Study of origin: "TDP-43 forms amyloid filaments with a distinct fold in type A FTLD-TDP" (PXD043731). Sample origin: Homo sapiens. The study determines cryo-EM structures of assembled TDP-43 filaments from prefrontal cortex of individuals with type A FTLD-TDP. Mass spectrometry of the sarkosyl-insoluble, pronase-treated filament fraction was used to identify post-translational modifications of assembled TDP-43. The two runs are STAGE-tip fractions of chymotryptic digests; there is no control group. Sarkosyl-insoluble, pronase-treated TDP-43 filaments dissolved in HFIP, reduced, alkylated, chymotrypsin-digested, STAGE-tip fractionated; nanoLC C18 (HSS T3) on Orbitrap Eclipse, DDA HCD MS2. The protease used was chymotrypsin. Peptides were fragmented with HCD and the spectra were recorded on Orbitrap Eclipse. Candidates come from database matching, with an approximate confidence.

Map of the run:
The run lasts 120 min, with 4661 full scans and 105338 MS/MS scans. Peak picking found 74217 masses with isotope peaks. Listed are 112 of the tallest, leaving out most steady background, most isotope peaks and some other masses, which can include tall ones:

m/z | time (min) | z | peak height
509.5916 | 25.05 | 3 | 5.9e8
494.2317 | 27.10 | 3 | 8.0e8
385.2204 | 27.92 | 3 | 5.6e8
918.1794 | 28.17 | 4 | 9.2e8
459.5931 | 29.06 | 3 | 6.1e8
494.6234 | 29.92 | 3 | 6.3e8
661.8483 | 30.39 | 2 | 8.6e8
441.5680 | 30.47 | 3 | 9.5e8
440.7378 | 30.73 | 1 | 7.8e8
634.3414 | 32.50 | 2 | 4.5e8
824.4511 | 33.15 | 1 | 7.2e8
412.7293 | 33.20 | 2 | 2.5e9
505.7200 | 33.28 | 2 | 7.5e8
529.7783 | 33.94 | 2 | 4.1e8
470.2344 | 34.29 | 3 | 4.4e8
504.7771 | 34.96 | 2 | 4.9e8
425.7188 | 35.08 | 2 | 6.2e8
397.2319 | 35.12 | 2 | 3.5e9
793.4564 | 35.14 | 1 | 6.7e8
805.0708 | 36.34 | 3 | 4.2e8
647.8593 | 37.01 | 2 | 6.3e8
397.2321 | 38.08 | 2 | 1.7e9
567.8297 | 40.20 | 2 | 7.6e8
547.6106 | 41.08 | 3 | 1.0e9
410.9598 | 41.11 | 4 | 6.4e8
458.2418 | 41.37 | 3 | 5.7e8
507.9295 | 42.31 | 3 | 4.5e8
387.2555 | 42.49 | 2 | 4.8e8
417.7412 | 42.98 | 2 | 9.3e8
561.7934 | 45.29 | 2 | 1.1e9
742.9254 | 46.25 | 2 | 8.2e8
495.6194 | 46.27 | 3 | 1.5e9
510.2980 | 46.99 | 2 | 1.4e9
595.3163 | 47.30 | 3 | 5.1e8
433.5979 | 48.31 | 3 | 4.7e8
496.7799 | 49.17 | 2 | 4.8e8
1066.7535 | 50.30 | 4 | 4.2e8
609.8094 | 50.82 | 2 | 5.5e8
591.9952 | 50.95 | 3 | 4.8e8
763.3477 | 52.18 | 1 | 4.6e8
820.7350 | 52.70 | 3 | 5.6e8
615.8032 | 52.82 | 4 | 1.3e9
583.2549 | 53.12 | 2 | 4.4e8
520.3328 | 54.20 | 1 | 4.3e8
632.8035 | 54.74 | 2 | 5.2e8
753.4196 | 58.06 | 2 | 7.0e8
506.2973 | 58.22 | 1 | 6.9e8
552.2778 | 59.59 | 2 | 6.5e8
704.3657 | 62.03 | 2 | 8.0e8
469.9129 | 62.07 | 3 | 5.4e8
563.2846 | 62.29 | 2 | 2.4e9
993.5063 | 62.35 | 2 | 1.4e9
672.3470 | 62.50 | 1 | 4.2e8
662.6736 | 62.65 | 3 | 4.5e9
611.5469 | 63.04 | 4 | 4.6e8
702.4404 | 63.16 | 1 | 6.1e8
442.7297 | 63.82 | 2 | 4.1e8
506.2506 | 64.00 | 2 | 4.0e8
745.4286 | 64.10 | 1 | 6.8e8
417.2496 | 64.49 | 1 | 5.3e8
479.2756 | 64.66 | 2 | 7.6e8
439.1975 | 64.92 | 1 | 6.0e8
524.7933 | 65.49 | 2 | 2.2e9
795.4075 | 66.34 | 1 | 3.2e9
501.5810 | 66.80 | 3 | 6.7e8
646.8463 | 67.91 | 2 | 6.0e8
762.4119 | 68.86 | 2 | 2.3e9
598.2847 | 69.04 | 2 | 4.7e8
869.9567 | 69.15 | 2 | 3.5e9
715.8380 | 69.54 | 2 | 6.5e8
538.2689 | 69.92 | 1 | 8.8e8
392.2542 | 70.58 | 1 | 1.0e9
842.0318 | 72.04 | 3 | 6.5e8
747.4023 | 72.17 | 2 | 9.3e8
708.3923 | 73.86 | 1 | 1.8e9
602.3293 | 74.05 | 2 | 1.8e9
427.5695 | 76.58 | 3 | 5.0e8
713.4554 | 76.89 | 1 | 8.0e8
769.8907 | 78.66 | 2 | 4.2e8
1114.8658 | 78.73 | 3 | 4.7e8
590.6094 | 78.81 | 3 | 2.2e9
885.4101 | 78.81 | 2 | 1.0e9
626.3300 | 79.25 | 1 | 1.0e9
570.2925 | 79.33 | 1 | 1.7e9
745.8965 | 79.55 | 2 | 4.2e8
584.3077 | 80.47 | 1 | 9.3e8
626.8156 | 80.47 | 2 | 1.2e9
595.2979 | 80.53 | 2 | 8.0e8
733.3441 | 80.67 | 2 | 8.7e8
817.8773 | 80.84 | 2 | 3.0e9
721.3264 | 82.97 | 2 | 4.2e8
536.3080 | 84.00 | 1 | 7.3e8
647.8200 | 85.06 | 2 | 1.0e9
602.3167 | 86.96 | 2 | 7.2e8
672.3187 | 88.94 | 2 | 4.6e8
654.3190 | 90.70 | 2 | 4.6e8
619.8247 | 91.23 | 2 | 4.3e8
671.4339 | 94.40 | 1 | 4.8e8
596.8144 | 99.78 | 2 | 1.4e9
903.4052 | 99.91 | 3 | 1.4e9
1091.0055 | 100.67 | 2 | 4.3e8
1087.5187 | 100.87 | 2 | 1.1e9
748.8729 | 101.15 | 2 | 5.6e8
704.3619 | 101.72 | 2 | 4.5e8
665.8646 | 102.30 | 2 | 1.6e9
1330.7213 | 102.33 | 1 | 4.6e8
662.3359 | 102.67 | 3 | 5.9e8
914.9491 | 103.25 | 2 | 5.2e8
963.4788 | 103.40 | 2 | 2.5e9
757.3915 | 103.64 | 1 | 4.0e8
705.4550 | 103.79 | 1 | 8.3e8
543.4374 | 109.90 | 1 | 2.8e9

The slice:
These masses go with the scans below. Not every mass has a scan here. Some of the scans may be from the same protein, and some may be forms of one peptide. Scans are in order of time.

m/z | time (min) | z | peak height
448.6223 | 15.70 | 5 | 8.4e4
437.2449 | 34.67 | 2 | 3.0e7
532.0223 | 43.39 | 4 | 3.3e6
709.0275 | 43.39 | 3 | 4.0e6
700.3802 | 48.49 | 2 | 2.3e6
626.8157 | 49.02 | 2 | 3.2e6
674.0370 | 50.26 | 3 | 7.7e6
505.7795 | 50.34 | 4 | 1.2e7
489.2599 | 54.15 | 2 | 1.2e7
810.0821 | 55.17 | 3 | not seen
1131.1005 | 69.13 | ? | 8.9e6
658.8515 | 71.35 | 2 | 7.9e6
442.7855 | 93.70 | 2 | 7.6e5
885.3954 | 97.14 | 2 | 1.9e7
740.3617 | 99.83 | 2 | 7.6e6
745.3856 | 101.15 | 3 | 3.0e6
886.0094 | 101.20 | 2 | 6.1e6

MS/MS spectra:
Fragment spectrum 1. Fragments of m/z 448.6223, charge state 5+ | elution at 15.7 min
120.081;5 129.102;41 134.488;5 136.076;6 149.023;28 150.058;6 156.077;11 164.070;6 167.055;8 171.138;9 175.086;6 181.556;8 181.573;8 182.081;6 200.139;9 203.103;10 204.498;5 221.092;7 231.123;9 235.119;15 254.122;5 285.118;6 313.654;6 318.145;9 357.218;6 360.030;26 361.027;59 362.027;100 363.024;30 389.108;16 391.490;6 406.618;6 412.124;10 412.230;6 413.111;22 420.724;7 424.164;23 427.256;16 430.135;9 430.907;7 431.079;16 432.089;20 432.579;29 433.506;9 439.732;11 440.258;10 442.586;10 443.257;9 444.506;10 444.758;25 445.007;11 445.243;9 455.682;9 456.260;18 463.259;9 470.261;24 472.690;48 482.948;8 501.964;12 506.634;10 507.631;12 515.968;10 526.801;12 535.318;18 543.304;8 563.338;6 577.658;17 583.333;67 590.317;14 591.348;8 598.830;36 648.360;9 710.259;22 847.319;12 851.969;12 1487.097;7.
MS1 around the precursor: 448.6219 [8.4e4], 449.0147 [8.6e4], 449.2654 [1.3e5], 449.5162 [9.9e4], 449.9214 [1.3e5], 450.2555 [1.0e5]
Ion assignments: y1+ 150.058, y5+ 710.259, y6+ 847.319, y6++ 424.164, y7++ 472.690, b8++ 470.261, b9++ 526.801, b11++ 648.360, b11+++ 432.579
Peptide call: VAARRQQELKDPHC[Carbamidomethyl]RDEM
Probability correct: 0.90
Alternative assignments: none
Protein: Catenin alpha-2 (CTNNA2, P26232)

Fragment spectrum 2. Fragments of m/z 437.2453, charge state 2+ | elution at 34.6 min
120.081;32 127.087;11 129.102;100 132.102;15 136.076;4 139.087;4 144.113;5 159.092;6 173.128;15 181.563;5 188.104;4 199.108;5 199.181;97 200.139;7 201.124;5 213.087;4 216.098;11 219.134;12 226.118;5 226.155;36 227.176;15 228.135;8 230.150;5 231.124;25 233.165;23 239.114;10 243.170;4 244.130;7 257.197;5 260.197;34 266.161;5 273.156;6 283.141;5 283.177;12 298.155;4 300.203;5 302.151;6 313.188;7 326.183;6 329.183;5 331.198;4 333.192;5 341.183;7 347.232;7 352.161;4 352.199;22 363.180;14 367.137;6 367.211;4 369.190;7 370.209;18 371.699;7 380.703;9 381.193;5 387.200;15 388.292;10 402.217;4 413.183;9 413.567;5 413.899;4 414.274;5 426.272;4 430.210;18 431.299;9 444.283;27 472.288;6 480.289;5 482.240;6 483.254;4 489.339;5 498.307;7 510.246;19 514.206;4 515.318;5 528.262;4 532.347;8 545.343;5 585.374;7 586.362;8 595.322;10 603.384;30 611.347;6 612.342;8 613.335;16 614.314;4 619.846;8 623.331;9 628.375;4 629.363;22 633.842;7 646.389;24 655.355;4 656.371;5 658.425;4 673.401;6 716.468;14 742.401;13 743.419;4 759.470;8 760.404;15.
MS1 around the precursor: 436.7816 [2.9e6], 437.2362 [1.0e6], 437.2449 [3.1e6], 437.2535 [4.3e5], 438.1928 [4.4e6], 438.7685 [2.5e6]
Ion assignments: y1+ 132.102, y2+ 219.134, y3+ 347.232, y4+ 444.283, b3+ 430.210, b5+ 655.355, b6+ 742.401, b6++ 371.699, y2-H2O+ 201.124, y4-H2O+ 426.272, b2-NH3+ 298.155, b3-NH3+ 413.183, b6-NH3++ 363.180, a3+ 402.217, imm. W 159.092
Peptide call: KWDPKSL
Probability correct: 0.90
Alternative assignments: none
Protein: Catenin alpha-2 (CTNNA2, P26232) (or a close relative)

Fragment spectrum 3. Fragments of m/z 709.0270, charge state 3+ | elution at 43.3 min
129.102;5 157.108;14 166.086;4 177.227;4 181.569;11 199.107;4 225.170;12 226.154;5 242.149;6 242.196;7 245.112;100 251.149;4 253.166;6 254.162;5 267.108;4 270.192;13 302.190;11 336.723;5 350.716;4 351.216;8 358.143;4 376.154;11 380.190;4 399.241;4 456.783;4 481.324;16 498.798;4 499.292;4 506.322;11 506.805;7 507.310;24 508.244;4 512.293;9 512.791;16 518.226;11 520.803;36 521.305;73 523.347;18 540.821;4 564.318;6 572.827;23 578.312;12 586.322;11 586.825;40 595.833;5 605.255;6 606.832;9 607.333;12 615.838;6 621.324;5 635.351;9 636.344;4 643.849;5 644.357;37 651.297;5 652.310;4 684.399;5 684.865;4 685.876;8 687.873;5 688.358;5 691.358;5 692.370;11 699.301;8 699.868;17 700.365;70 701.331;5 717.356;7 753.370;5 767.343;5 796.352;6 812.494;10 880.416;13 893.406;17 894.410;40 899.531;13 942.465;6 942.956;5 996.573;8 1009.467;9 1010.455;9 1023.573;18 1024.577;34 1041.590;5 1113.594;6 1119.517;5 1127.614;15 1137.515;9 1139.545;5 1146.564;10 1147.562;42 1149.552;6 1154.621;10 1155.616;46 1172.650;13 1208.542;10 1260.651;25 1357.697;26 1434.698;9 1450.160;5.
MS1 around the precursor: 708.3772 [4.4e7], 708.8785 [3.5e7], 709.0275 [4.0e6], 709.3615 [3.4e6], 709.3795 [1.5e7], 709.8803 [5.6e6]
Ion assignments: y1+ 166.086, y5+ 652.310, y6+ 767.343, y7+ 880.416, y8+ 1009.467, y9+ 1137.515, y10+ 1208.542, y12++ 717.356, y16++ 942.465, b2+ 242.149, b4+ 508.244, b5+ 621.324, b6+ 692.370, y9-H2O+ 1119.517
Peptide call: LQEHLAPKAQEIDRSNEF
Probability correct: 0.90
Alternative assignments: none
Protein: Isovaleryl-CoA dehydrogenase, mitochondrial (IVD, P26440)

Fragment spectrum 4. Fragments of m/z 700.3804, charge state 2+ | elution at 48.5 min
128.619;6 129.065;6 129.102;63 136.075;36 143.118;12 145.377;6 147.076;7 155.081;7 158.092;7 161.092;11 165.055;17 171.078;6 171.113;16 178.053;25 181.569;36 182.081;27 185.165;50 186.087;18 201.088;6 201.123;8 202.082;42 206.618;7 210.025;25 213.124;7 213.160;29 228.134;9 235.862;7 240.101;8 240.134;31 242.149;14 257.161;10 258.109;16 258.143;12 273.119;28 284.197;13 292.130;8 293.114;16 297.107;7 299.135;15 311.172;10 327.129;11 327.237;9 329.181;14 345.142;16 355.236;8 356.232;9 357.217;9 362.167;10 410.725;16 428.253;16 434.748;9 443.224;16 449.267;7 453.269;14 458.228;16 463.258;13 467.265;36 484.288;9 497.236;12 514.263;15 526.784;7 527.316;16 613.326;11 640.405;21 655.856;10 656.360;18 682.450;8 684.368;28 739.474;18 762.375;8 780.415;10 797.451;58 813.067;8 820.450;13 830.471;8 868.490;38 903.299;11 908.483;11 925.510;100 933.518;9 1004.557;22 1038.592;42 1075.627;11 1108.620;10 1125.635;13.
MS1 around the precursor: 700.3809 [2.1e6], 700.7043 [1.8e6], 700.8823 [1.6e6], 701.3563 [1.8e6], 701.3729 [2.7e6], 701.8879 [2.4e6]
Ion assignments: y2+ 161.092, y4+ 362.167, b2+ 257.161, b3+ 356.232, b4+ 484.288, b5+ 613.326, b6+ 684.368, b7+ 797.451, b8+ 868.490, b8++ 434.748, b9+ 925.510, b9++ 463.258, b10+ 1038.592, b11+ 1125.635, b13++ 655.856, y3-NH3+ 258.109, y4-NH3+ 345.142, y5-NH3+ 458.228, y6-H2O+ 514.263, b2-NH3+ 240.134, b4-NH3+ 467.265, b9-NH3+ 908.483, IAG internal 242.149, GIS internal 258.143, SNA internal 273.119, AGIS internal 329.181, IAGI internal 355.236
Peptide call: KQVQEAIAGISNAA
Probability correct: 0.99
Alternative assignments: none
Protein: Catenin alpha-2 (CTNNA2, P26232)

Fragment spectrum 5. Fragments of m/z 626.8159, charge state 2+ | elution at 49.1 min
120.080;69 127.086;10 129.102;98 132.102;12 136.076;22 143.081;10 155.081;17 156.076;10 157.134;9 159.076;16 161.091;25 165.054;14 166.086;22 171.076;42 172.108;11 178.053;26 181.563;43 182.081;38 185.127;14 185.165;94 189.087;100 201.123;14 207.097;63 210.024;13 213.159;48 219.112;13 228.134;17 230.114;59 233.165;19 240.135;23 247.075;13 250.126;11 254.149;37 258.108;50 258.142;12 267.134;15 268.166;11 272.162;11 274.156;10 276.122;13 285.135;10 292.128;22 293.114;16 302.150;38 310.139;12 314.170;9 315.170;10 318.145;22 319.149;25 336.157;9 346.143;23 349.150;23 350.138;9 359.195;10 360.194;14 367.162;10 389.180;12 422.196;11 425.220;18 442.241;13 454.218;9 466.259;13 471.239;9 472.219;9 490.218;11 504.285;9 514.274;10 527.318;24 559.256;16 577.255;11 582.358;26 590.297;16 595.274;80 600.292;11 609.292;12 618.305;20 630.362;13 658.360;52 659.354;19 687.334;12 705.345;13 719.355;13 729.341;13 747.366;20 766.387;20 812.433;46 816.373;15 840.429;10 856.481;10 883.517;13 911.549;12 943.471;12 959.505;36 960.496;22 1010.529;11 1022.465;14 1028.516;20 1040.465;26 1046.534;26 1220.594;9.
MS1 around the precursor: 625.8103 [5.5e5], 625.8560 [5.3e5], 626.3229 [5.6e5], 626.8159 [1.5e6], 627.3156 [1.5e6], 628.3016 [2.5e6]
Ion assignments: y2+ 207.097, y6+ 595.274, y10+ 1040.465, b2+ 213.159, b5+ 527.318, b6+ 658.360, b8+ 812.433, b9+ 959.505, b10+ 1046.534, y2-H2O+ 189.087, y3-H2O+ 276.122, y10-H2O+ 1022.465, b10-H2O+ 1028.516, a2+ 185.165, a6+ 630.362, precursor-NH3++ 618.305, GFS internal 292.128, PGF internal 302.150, FST-H2O internal 318.145, FST internal 336.157, PGFS internal 389.180, imm. F 120.080
Peptide call: IVEKGMPGFSTS
Probability correct: 0.99
Alternative assignments: none
Protein: Isovaleryl-CoA dehydrogenase, mitochondrial (IVD, P26440)

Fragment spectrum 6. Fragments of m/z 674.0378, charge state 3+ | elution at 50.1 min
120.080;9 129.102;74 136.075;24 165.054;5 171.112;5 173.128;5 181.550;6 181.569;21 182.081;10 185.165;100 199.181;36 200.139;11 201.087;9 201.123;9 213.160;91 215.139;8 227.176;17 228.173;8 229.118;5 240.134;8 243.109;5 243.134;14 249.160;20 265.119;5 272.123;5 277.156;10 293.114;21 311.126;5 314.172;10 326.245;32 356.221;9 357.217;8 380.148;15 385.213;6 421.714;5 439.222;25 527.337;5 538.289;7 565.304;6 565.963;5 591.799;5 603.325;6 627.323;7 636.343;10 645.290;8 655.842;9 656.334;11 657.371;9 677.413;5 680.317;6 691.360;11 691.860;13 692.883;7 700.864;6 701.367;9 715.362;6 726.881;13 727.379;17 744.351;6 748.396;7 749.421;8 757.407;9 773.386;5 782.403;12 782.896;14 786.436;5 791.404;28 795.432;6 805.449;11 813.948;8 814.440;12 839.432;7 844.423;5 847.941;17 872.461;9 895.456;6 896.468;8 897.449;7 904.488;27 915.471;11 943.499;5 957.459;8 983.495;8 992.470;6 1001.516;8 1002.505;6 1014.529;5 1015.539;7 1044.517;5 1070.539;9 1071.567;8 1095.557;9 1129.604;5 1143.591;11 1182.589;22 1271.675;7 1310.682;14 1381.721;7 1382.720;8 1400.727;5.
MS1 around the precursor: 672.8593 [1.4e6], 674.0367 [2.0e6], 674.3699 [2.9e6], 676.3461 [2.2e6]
Ion assignments: y1+ 182.081, y2+ 311.126, y3+ 439.222, y4+ 538.289, y6+ 795.432, y9+ 1095.557, y10+ 1182.589, y10++ 591.799, y11+ 1310.682, y11++ 655.842, y12+ 1381.721, y12++ 691.360, y13++ 726.881, y14++ 791.404, y15++ 847.941, y16++ 904.488, y16+++ 603.325, b2+ 213.160, b3+ 326.245, y2-H2O+ 293.114, y14-H2O++ 782.403, y14-NH3++ 782.896, y15-NH3++ 839.432, y16-H2O++ 895.456, a2+ 185.165, IEA internal 314.172, LIE internal 356.221, KEV internal 357.217, IEAA internal 385.213, imm. Y 136.075, y12++ iso1 691.860, y13++ iso1 727.379, y12+ iso1 1382.720
Peptide call: LVLIEAAKSGNEKEVKEY
Probability correct: 0.99
Alternative assignments: none
Protein: Catenin alpha-2 (CTNNA2, P26232)

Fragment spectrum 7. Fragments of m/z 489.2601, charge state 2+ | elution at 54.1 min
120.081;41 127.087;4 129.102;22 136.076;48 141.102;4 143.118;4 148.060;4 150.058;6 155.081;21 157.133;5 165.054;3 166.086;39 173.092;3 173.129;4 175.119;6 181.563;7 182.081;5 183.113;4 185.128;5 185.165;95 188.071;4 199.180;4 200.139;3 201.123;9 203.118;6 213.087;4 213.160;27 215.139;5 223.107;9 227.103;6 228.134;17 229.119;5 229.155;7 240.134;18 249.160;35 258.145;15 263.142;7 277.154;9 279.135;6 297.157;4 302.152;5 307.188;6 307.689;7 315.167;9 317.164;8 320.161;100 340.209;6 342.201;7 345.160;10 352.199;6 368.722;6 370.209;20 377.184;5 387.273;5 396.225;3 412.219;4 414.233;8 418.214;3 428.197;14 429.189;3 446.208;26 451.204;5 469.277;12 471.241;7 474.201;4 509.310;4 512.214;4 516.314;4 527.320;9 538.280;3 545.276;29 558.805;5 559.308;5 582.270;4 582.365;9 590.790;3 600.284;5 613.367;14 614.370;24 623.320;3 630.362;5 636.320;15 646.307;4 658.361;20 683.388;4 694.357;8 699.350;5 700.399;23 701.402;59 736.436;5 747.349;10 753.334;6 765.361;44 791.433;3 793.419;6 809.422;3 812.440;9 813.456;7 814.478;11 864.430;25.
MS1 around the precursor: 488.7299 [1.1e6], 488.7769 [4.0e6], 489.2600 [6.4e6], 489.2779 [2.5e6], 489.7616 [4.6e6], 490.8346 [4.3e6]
Compared with scan 5, the neutral mass is about 275.11 Da lighter. Recurring here: that scan's b2+, b5+, b6+ and b8+. Shifted by that mass: scan 5's y6+ to 320.161 (y3+ here), y10+ to 765.361 (y7+ here).
Ion assignments: y1+ 166.086, y2+ 223.107, y3+ 320.161, y4+ 451.204, y6+ 636.320, y7+ 765.361, y8+ 864.430, b2+ 213.160, b3+ 342.201, b5+ 527.320, b6+ 658.361, b8+ 812.440, y3-H2O+ 302.152, y7-H2O+ 747.349, b5-H2O+ 509.310, a2+ 185.165, a6+ 630.362, EKG-H2O internal 297.157, EKG internal 315.167, KGM internal 317.164, VEKG internal 414.233, EKGM internal 446.208, imm. F 120.081
Peptide call: IVEKGMPGF
Probability correct: 0.99
Alternative assignments: none
Protein: Isovaleryl-CoA dehydrogenase, mitochondrial (IVD, P26440)

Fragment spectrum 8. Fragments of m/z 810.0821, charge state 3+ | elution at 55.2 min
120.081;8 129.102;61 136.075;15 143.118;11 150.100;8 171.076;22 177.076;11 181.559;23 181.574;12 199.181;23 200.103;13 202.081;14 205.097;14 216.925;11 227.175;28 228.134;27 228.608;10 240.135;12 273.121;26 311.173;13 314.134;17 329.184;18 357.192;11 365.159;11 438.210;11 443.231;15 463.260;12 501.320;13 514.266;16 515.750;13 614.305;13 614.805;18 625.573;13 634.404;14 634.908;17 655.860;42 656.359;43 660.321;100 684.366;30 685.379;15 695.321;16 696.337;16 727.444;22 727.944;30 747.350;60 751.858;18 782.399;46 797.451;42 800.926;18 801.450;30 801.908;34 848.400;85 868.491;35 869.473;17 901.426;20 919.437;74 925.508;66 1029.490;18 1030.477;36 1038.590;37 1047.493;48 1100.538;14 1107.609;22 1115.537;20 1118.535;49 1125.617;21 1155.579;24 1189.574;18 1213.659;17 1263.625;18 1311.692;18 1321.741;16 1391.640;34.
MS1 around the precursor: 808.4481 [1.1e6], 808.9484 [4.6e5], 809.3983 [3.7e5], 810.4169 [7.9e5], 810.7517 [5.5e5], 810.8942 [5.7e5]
Compared with scan 4, this peptide measures about 1028.48 Da heavier. Recurring here: scan 4's b6+, b7+, b8+, b9+, b9++, b10+, b11+ and b13++. Moved by the same mass: that scan's y2+ to 1189.574 (y12+ here).
Ion assignments: y6+ 660.321, y7+ 747.350, y8+ 848.400, y9+ 919.437, y10+ 1047.493, y11+ 1118.535, y12+ 1189.574, b6+ 684.366, b7+ 797.451, b8+ 868.491, b9+ 925.508, b9++ 463.260, b10+ 1038.590, b11+ 1125.617, b13++ 655.860, y1-H2O+ 129.102, y3-H2O+ 329.184, y9-H2O+ 901.426, y10-H2O+ 1029.490, y10-NH3+ 1030.477, b2-NH3+ 240.135, b2-H2O++ 120.081, b11-H2O+ 1107.609, b16-NH3++ 782.399, AQ internal 200.103, SN internal 202.081, QV internal 228.134, SNA internal 273.121, PTD internal 314.134, b13++ iso1 656.359
Peptide call: KQVQEAIAGISNAAQATSPTDEAK
Probability correct: 0.99
Alternative assignments: none
Protein: Catenin alpha-2 (CTNNA2, P26232)

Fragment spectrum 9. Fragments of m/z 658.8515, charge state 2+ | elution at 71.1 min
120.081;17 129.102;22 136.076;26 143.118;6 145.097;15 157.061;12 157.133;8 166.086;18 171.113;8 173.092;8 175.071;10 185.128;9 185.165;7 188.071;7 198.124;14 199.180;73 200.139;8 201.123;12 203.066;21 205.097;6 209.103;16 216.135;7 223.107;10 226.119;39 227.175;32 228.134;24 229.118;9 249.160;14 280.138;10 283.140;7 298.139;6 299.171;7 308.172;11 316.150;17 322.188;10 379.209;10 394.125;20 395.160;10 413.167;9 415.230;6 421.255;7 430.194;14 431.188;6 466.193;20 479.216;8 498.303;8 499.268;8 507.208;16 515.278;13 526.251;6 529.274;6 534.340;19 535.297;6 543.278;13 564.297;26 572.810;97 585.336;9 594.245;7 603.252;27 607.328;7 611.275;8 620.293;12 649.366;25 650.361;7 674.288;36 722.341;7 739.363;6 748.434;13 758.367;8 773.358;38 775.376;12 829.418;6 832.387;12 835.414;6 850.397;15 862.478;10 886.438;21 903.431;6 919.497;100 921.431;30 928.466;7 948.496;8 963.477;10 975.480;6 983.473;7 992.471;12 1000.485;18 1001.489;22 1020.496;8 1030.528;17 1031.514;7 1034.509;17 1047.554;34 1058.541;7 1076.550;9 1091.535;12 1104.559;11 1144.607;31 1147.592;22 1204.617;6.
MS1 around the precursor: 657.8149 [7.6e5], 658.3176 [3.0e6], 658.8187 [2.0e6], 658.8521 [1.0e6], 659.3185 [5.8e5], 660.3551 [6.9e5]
Ion assignments: y1+ 166.086, y2+ 322.188, y3+ 421.255, y4+ 534.340, y5+ 649.366, y6+ 748.434, y7+ 862.478, y8+ 919.497, y9+ 1047.554, y10+ 1144.607, y10++ 572.810, b2+ 173.092, y9-NH3+ 1030.528, y9-H2O++ 515.278, y10-NH3++ 564.297, a2+ 145.097, PQG internal 283.140, PQGNVD internal 611.275, imm. F 120.081
Peptide call: TAPQGNVDLVRF
Probability correct: 0.99
Alternative assignments: none
Protein: Farnesyl pyrophosphate synthase (FDPS, P14324)

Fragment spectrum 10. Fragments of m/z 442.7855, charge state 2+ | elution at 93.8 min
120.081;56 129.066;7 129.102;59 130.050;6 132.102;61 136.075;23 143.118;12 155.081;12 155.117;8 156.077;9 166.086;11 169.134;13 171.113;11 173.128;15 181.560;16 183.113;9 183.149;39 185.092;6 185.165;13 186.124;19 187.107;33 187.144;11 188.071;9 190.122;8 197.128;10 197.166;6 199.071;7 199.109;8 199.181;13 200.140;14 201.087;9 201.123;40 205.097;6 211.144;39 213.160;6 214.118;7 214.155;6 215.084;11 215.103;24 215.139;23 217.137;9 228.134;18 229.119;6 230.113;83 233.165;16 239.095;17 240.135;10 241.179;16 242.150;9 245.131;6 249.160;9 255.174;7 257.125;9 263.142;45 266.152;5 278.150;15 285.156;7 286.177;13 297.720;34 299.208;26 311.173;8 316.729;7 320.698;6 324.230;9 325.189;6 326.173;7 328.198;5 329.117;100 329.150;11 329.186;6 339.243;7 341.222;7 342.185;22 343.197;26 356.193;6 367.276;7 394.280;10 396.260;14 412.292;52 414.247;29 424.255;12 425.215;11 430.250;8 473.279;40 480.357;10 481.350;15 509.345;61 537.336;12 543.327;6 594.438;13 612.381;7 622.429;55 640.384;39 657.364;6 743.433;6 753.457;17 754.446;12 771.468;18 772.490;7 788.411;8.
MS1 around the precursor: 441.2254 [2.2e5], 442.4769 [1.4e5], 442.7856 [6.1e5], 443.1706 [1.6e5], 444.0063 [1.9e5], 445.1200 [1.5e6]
Ion assignments: y1+ 132.102, y2+ 263.142, y4+ 473.279, b2+ 171.113, b3+ 299.208, b4+ 412.292, b5+ 509.345, b5++ 255.174, b6+ 622.429, y2-H2O+ 245.131, y7-NH3+ 754.446, b4-H2O+ 394.280, a2+ 143.118, a5+ 481.350, a6+ 594.438, IPI internal 324.230, PIM internal 342.185, GKIP internal 396.260
Peptide call: IGKIPIML
Probability correct: 0.99
Alternative assignments: none
Protein: DNA-directed RNA polymerase II subunit RPB2 (POLR2B, P30876)

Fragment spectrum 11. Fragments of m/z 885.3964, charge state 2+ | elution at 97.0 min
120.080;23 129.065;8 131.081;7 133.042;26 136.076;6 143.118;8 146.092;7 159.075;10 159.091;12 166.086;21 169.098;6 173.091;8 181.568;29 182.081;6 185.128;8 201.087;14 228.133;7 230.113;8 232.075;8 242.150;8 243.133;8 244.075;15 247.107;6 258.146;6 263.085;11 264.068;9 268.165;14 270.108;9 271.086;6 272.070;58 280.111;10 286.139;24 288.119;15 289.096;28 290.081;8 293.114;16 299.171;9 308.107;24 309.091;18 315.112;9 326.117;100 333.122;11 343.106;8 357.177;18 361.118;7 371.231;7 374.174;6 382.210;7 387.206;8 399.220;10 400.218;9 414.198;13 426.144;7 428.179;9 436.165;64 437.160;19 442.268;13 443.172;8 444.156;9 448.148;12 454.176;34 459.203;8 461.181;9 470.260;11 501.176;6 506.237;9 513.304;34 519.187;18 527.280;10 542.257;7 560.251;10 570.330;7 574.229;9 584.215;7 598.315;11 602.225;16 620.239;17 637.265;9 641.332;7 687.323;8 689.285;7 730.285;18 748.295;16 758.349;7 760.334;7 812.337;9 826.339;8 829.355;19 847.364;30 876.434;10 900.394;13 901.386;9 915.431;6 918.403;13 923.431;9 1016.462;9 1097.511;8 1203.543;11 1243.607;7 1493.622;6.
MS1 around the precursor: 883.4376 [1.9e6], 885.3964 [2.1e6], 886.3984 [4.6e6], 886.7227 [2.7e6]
Ion assignments: y1+ 166.086, y2+ 326.117, y3+ 454.176, y8+ 923.431, b2+ 159.075, b3+ 288.119, b4+ 448.148, b5+ 519.187, b6+ 620.239, b7+ 748.295, b8+ 847.364, b9+ 918.403, b12+ 1203.543, y2-H2O+ 308.107, y3-H2O+ 436.165, b3-H2O+ 270.108, b5-H2O+ 501.176, b6-H2O+ 602.225, b7-H2O+ 730.285, b8-H2O+ 829.355, b9-H2O+ 900.394, b9-NH3+ 901.386, a2+ 131.081, LDG internal 286.139, QVA internal 299.171, C[Carbamidomethyl]AT-H2O internal 315.112, C[Carbamidomethyl]AT internal 333.122, AEC[Carbamidomethyl]-H2O internal 343.106, ALDG internal 357.177, AEC[Carbamidomethyl] internal 361.118, ATQV internal 400.218, DGIQ internal 414.198, GIQC[Carbamidomethyl] internal 459.203, C[Carbamidomethyl]ATQ internal 461.181, imm. F 120.080, imm. C(cam) 133.042
Peptide call: SAEC[Carbamidomethyl]ATQVALDGIQC[Carbamidomethyl]F
Probability correct: 0.99
Alternative assignments: none
Protein: Isovaleryl-CoA dehydrogenase, mitochondrial (IVD, P26440)

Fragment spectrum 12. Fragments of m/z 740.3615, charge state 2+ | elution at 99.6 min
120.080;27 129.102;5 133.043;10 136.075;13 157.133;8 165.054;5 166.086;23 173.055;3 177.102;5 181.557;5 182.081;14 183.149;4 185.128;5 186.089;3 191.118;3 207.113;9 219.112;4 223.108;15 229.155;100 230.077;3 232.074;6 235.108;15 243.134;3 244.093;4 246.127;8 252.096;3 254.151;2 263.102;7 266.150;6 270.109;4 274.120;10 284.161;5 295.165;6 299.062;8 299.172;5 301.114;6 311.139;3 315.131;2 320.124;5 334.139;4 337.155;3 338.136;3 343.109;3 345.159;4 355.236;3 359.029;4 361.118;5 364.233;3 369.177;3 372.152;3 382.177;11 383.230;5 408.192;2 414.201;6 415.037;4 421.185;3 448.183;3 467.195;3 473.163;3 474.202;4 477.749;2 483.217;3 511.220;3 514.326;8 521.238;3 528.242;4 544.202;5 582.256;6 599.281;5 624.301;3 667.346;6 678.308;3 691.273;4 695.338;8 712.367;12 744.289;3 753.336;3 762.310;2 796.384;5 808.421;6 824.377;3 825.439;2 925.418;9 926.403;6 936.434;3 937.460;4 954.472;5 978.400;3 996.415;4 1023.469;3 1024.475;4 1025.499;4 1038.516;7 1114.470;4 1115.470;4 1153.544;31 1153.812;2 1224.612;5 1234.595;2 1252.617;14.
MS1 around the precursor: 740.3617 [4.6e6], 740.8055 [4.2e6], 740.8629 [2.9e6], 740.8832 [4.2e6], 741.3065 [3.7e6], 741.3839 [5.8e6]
Ion assignments: y1+ 182.081, y2+ 295.165, b2+ 185.128, b3+ 299.172, b4+ 414.201, b6+ 599.281, b7+ 712.367, b8+ 825.439, b9+ 954.472, b6-NH3+ 582.256, b7-NH3+ 695.338, b8-NH3+ 808.421, b9-NH3+ 937.460, a2+ 157.133, imm. C(cam) 133.043, imm. Y 136.075
Peptide call: AINDANLLEAC[Carbamidomethyl]IY
Probability correct: 0.99
Alternative assignments: none
Protein: Farnesyl pyrophosphate synthase (FDPS, P14324)

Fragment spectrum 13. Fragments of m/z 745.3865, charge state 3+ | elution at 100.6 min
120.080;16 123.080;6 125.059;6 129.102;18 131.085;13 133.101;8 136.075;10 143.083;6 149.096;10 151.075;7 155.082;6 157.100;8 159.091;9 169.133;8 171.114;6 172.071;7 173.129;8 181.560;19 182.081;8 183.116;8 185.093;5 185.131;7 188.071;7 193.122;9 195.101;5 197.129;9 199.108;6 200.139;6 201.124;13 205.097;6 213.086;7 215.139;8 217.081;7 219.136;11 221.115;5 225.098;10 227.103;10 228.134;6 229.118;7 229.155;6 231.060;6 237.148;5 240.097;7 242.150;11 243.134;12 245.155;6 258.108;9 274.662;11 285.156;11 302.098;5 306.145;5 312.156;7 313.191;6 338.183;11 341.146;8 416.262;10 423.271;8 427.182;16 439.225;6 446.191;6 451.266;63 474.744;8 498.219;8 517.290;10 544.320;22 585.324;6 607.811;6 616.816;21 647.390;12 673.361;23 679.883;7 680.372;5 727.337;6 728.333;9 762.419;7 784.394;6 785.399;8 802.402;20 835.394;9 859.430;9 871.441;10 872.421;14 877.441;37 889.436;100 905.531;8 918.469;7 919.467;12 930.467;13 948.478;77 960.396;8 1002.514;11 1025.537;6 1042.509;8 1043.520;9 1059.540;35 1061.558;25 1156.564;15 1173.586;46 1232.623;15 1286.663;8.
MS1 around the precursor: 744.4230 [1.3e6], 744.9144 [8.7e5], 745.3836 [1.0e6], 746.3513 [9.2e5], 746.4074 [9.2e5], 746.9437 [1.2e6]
Ion assignments: y3+ 416.262, y4+ 544.320, y5+ 673.361, y6+ 802.402, y7+ 889.436, y8+ 1002.514, y9+ 1059.540, y10+ 1173.586, y11+ 1286.663, b2+ 225.098, b3+ 338.183, b4+ 451.266, b5++ 274.662, b6+ 647.390, b7+ 762.419, b8+ 877.441, b8++ 439.225, b9+ 948.478, b9++ 474.744, b10+ 1061.558, b12+ 1232.623, b12++ 616.816, y2-H2O+ 242.150, y2-NH3+ 243.134, y6-H2O+ 784.394, y9-NH3+ 1042.509, y10-NH3+ 1156.564, b8-H2O+ 859.430, b9-H2O+ 930.467, b12-H2O++ 607.811, b19-NH3++ 1043.520, a4+ 423.271, PV-CO internal 169.133, GL internal 171.114, NG internal 172.071, SL-CO internal 173.129, PV internal 197.129, IN-CO internal 200.139, SL internal 201.124, SE internal 217.081, IN internal 228.134, DD internal 231.060, EQ-H2O internal 240.097, EQ internal 258.108, ING internal 285.156, DDA internal 302.098, PVD internal 312.156, PVDD internal 427.182, PVDDA internal 498.219
Peptide call: HSLLPVDDAINGLSEEQRQL
Probability correct: 0.99
Alternative assignments: none
Protein: Isovaleryl-CoA dehydrogenase, mitochondrial (IVD, P26440)

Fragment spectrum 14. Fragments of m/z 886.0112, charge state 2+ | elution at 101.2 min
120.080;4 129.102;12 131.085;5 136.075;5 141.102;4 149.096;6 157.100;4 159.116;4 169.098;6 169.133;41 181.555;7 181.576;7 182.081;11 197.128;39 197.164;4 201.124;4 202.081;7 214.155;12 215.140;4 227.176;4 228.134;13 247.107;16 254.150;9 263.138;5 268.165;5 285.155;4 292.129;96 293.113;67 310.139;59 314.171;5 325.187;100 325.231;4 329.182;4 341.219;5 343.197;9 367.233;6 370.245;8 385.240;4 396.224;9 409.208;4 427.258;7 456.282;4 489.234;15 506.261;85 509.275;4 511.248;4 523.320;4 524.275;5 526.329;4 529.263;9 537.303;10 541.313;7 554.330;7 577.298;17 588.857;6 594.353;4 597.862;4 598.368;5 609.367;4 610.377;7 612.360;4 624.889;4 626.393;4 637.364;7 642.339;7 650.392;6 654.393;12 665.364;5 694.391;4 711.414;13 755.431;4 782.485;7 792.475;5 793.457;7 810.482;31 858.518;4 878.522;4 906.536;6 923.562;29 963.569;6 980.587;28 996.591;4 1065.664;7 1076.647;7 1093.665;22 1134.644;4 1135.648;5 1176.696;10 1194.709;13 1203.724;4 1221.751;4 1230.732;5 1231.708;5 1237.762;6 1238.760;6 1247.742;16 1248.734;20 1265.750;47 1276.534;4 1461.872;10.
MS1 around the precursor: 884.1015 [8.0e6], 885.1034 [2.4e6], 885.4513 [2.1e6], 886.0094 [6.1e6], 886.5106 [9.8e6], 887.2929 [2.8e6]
Ion assignments: y1+ 182.081, y2+ 310.139, y3+ 409.208, y4+ 506.261, y5+ 577.298, b3+ 370.245, b5+ 541.313, b6+ 654.393, b7+ 711.414, b8+ 810.482, b9+ 923.562, b10+ 980.587, b11+ 1093.665, b12+ 1194.709, b12++ 597.862, b13+ 1265.750, b15+ 1461.872, y2-H2O+ 292.129, y2-NH3+ 293.113, y4-NH3+ 489.234, b6-NH3+ 637.364, b7-NH3+ 694.391, b8-H2O+ 792.475, b8-NH3+ 793.457, b9-NH3+ 906.536, b10-NH3+ 963.569, b11-NH3+ 1076.647, b12-H2O++ 588.857, b13-H2O+ 1247.742, b13-NH3+ 1248.734, a8+ 782.485, a13+ 1237.762, AP-CO internal 141.102, AP internal 169.098, PV-CO internal 169.133, PV internal 197.128, IT internal 215.140, NL internal 228.134, APV internal 268.165, LGN internal 285.155, PVQ internal 325.187, GITA internal 343.197, APVQ internal 396.224, imm. Y 136.075, b12++ iso1 598.368, a13+ iso1 1238.760
Peptide call: KQLGNLGVLGITAPVQY
Probability correct: 0.99
Alternative assignments: none
Protein: Isovaleryl-CoA dehydrogenase, mitochondrial (IVD, P26440)

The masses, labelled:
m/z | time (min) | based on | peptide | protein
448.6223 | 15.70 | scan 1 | VAARRQQELKDPHC[Carbamidomethyl]RDEM | CTNNA2
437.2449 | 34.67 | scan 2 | KWDPKSL | CTNNA2 (or a close relative)
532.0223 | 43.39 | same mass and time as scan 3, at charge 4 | LQEHLAPKAQEIDRSNEF | IVD
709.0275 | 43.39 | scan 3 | LQEHLAPKAQEIDRSNEF | IVD
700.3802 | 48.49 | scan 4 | KQVQEAIAGISNAA | CTNNA2
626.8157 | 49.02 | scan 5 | IVEKGMPGFSTS | IVD
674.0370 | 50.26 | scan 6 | LVLIEAAKSGNEKEVKEY | CTNNA2
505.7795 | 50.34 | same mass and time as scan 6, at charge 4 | LVLIEAAKSGNEKEVKEY | CTNNA2
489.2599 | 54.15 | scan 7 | IVEKGMPGF | IVD
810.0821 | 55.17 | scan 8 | KQVQEAIAGISNAAQATSPTDEAK | CTNNA2
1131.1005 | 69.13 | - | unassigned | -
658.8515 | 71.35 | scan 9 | TAPQGNVDLVRF | FDPS
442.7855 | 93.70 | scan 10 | IGKIPIML | POLR2B
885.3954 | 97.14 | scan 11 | SAEC[Carbamidomethyl]ATQVALDGIQC[Carbamidomethyl]F | IVD
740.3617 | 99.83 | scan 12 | AINDANLLEAC[Carbamidomethyl]IY | FDPS
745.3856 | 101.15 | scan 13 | HSLLPVDDAINGLSEEQRQL | IVD
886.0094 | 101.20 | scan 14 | KQLGNLGVLGITAPVQY | IVD

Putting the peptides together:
- Scans 1, 2, 4, 6 and 8: 5 peptides of Catenin alpha-2 (CTNNA2, P26232). These scans cover residues 11-17, 189-206, 245-268 and 400-417 of its 953 residues. 1 of the peptides could also come from a close relative.
- Scans 3, 5, 7, 11, 13 and 14: 6 peptides of Isovaleryl-CoA dehydrogenase, mitochondrial (IVD, P26440). These scans cover residues 33-52, 60-77, 85-101, 229-240 and 367-382 of its 426 residues.
- Scans 9 and 12: 2 peptides of Farnesyl pyrophosphate synthase (FDPS, P14324). These scans cover residues 194-206 and 243-254 of its 419 residues.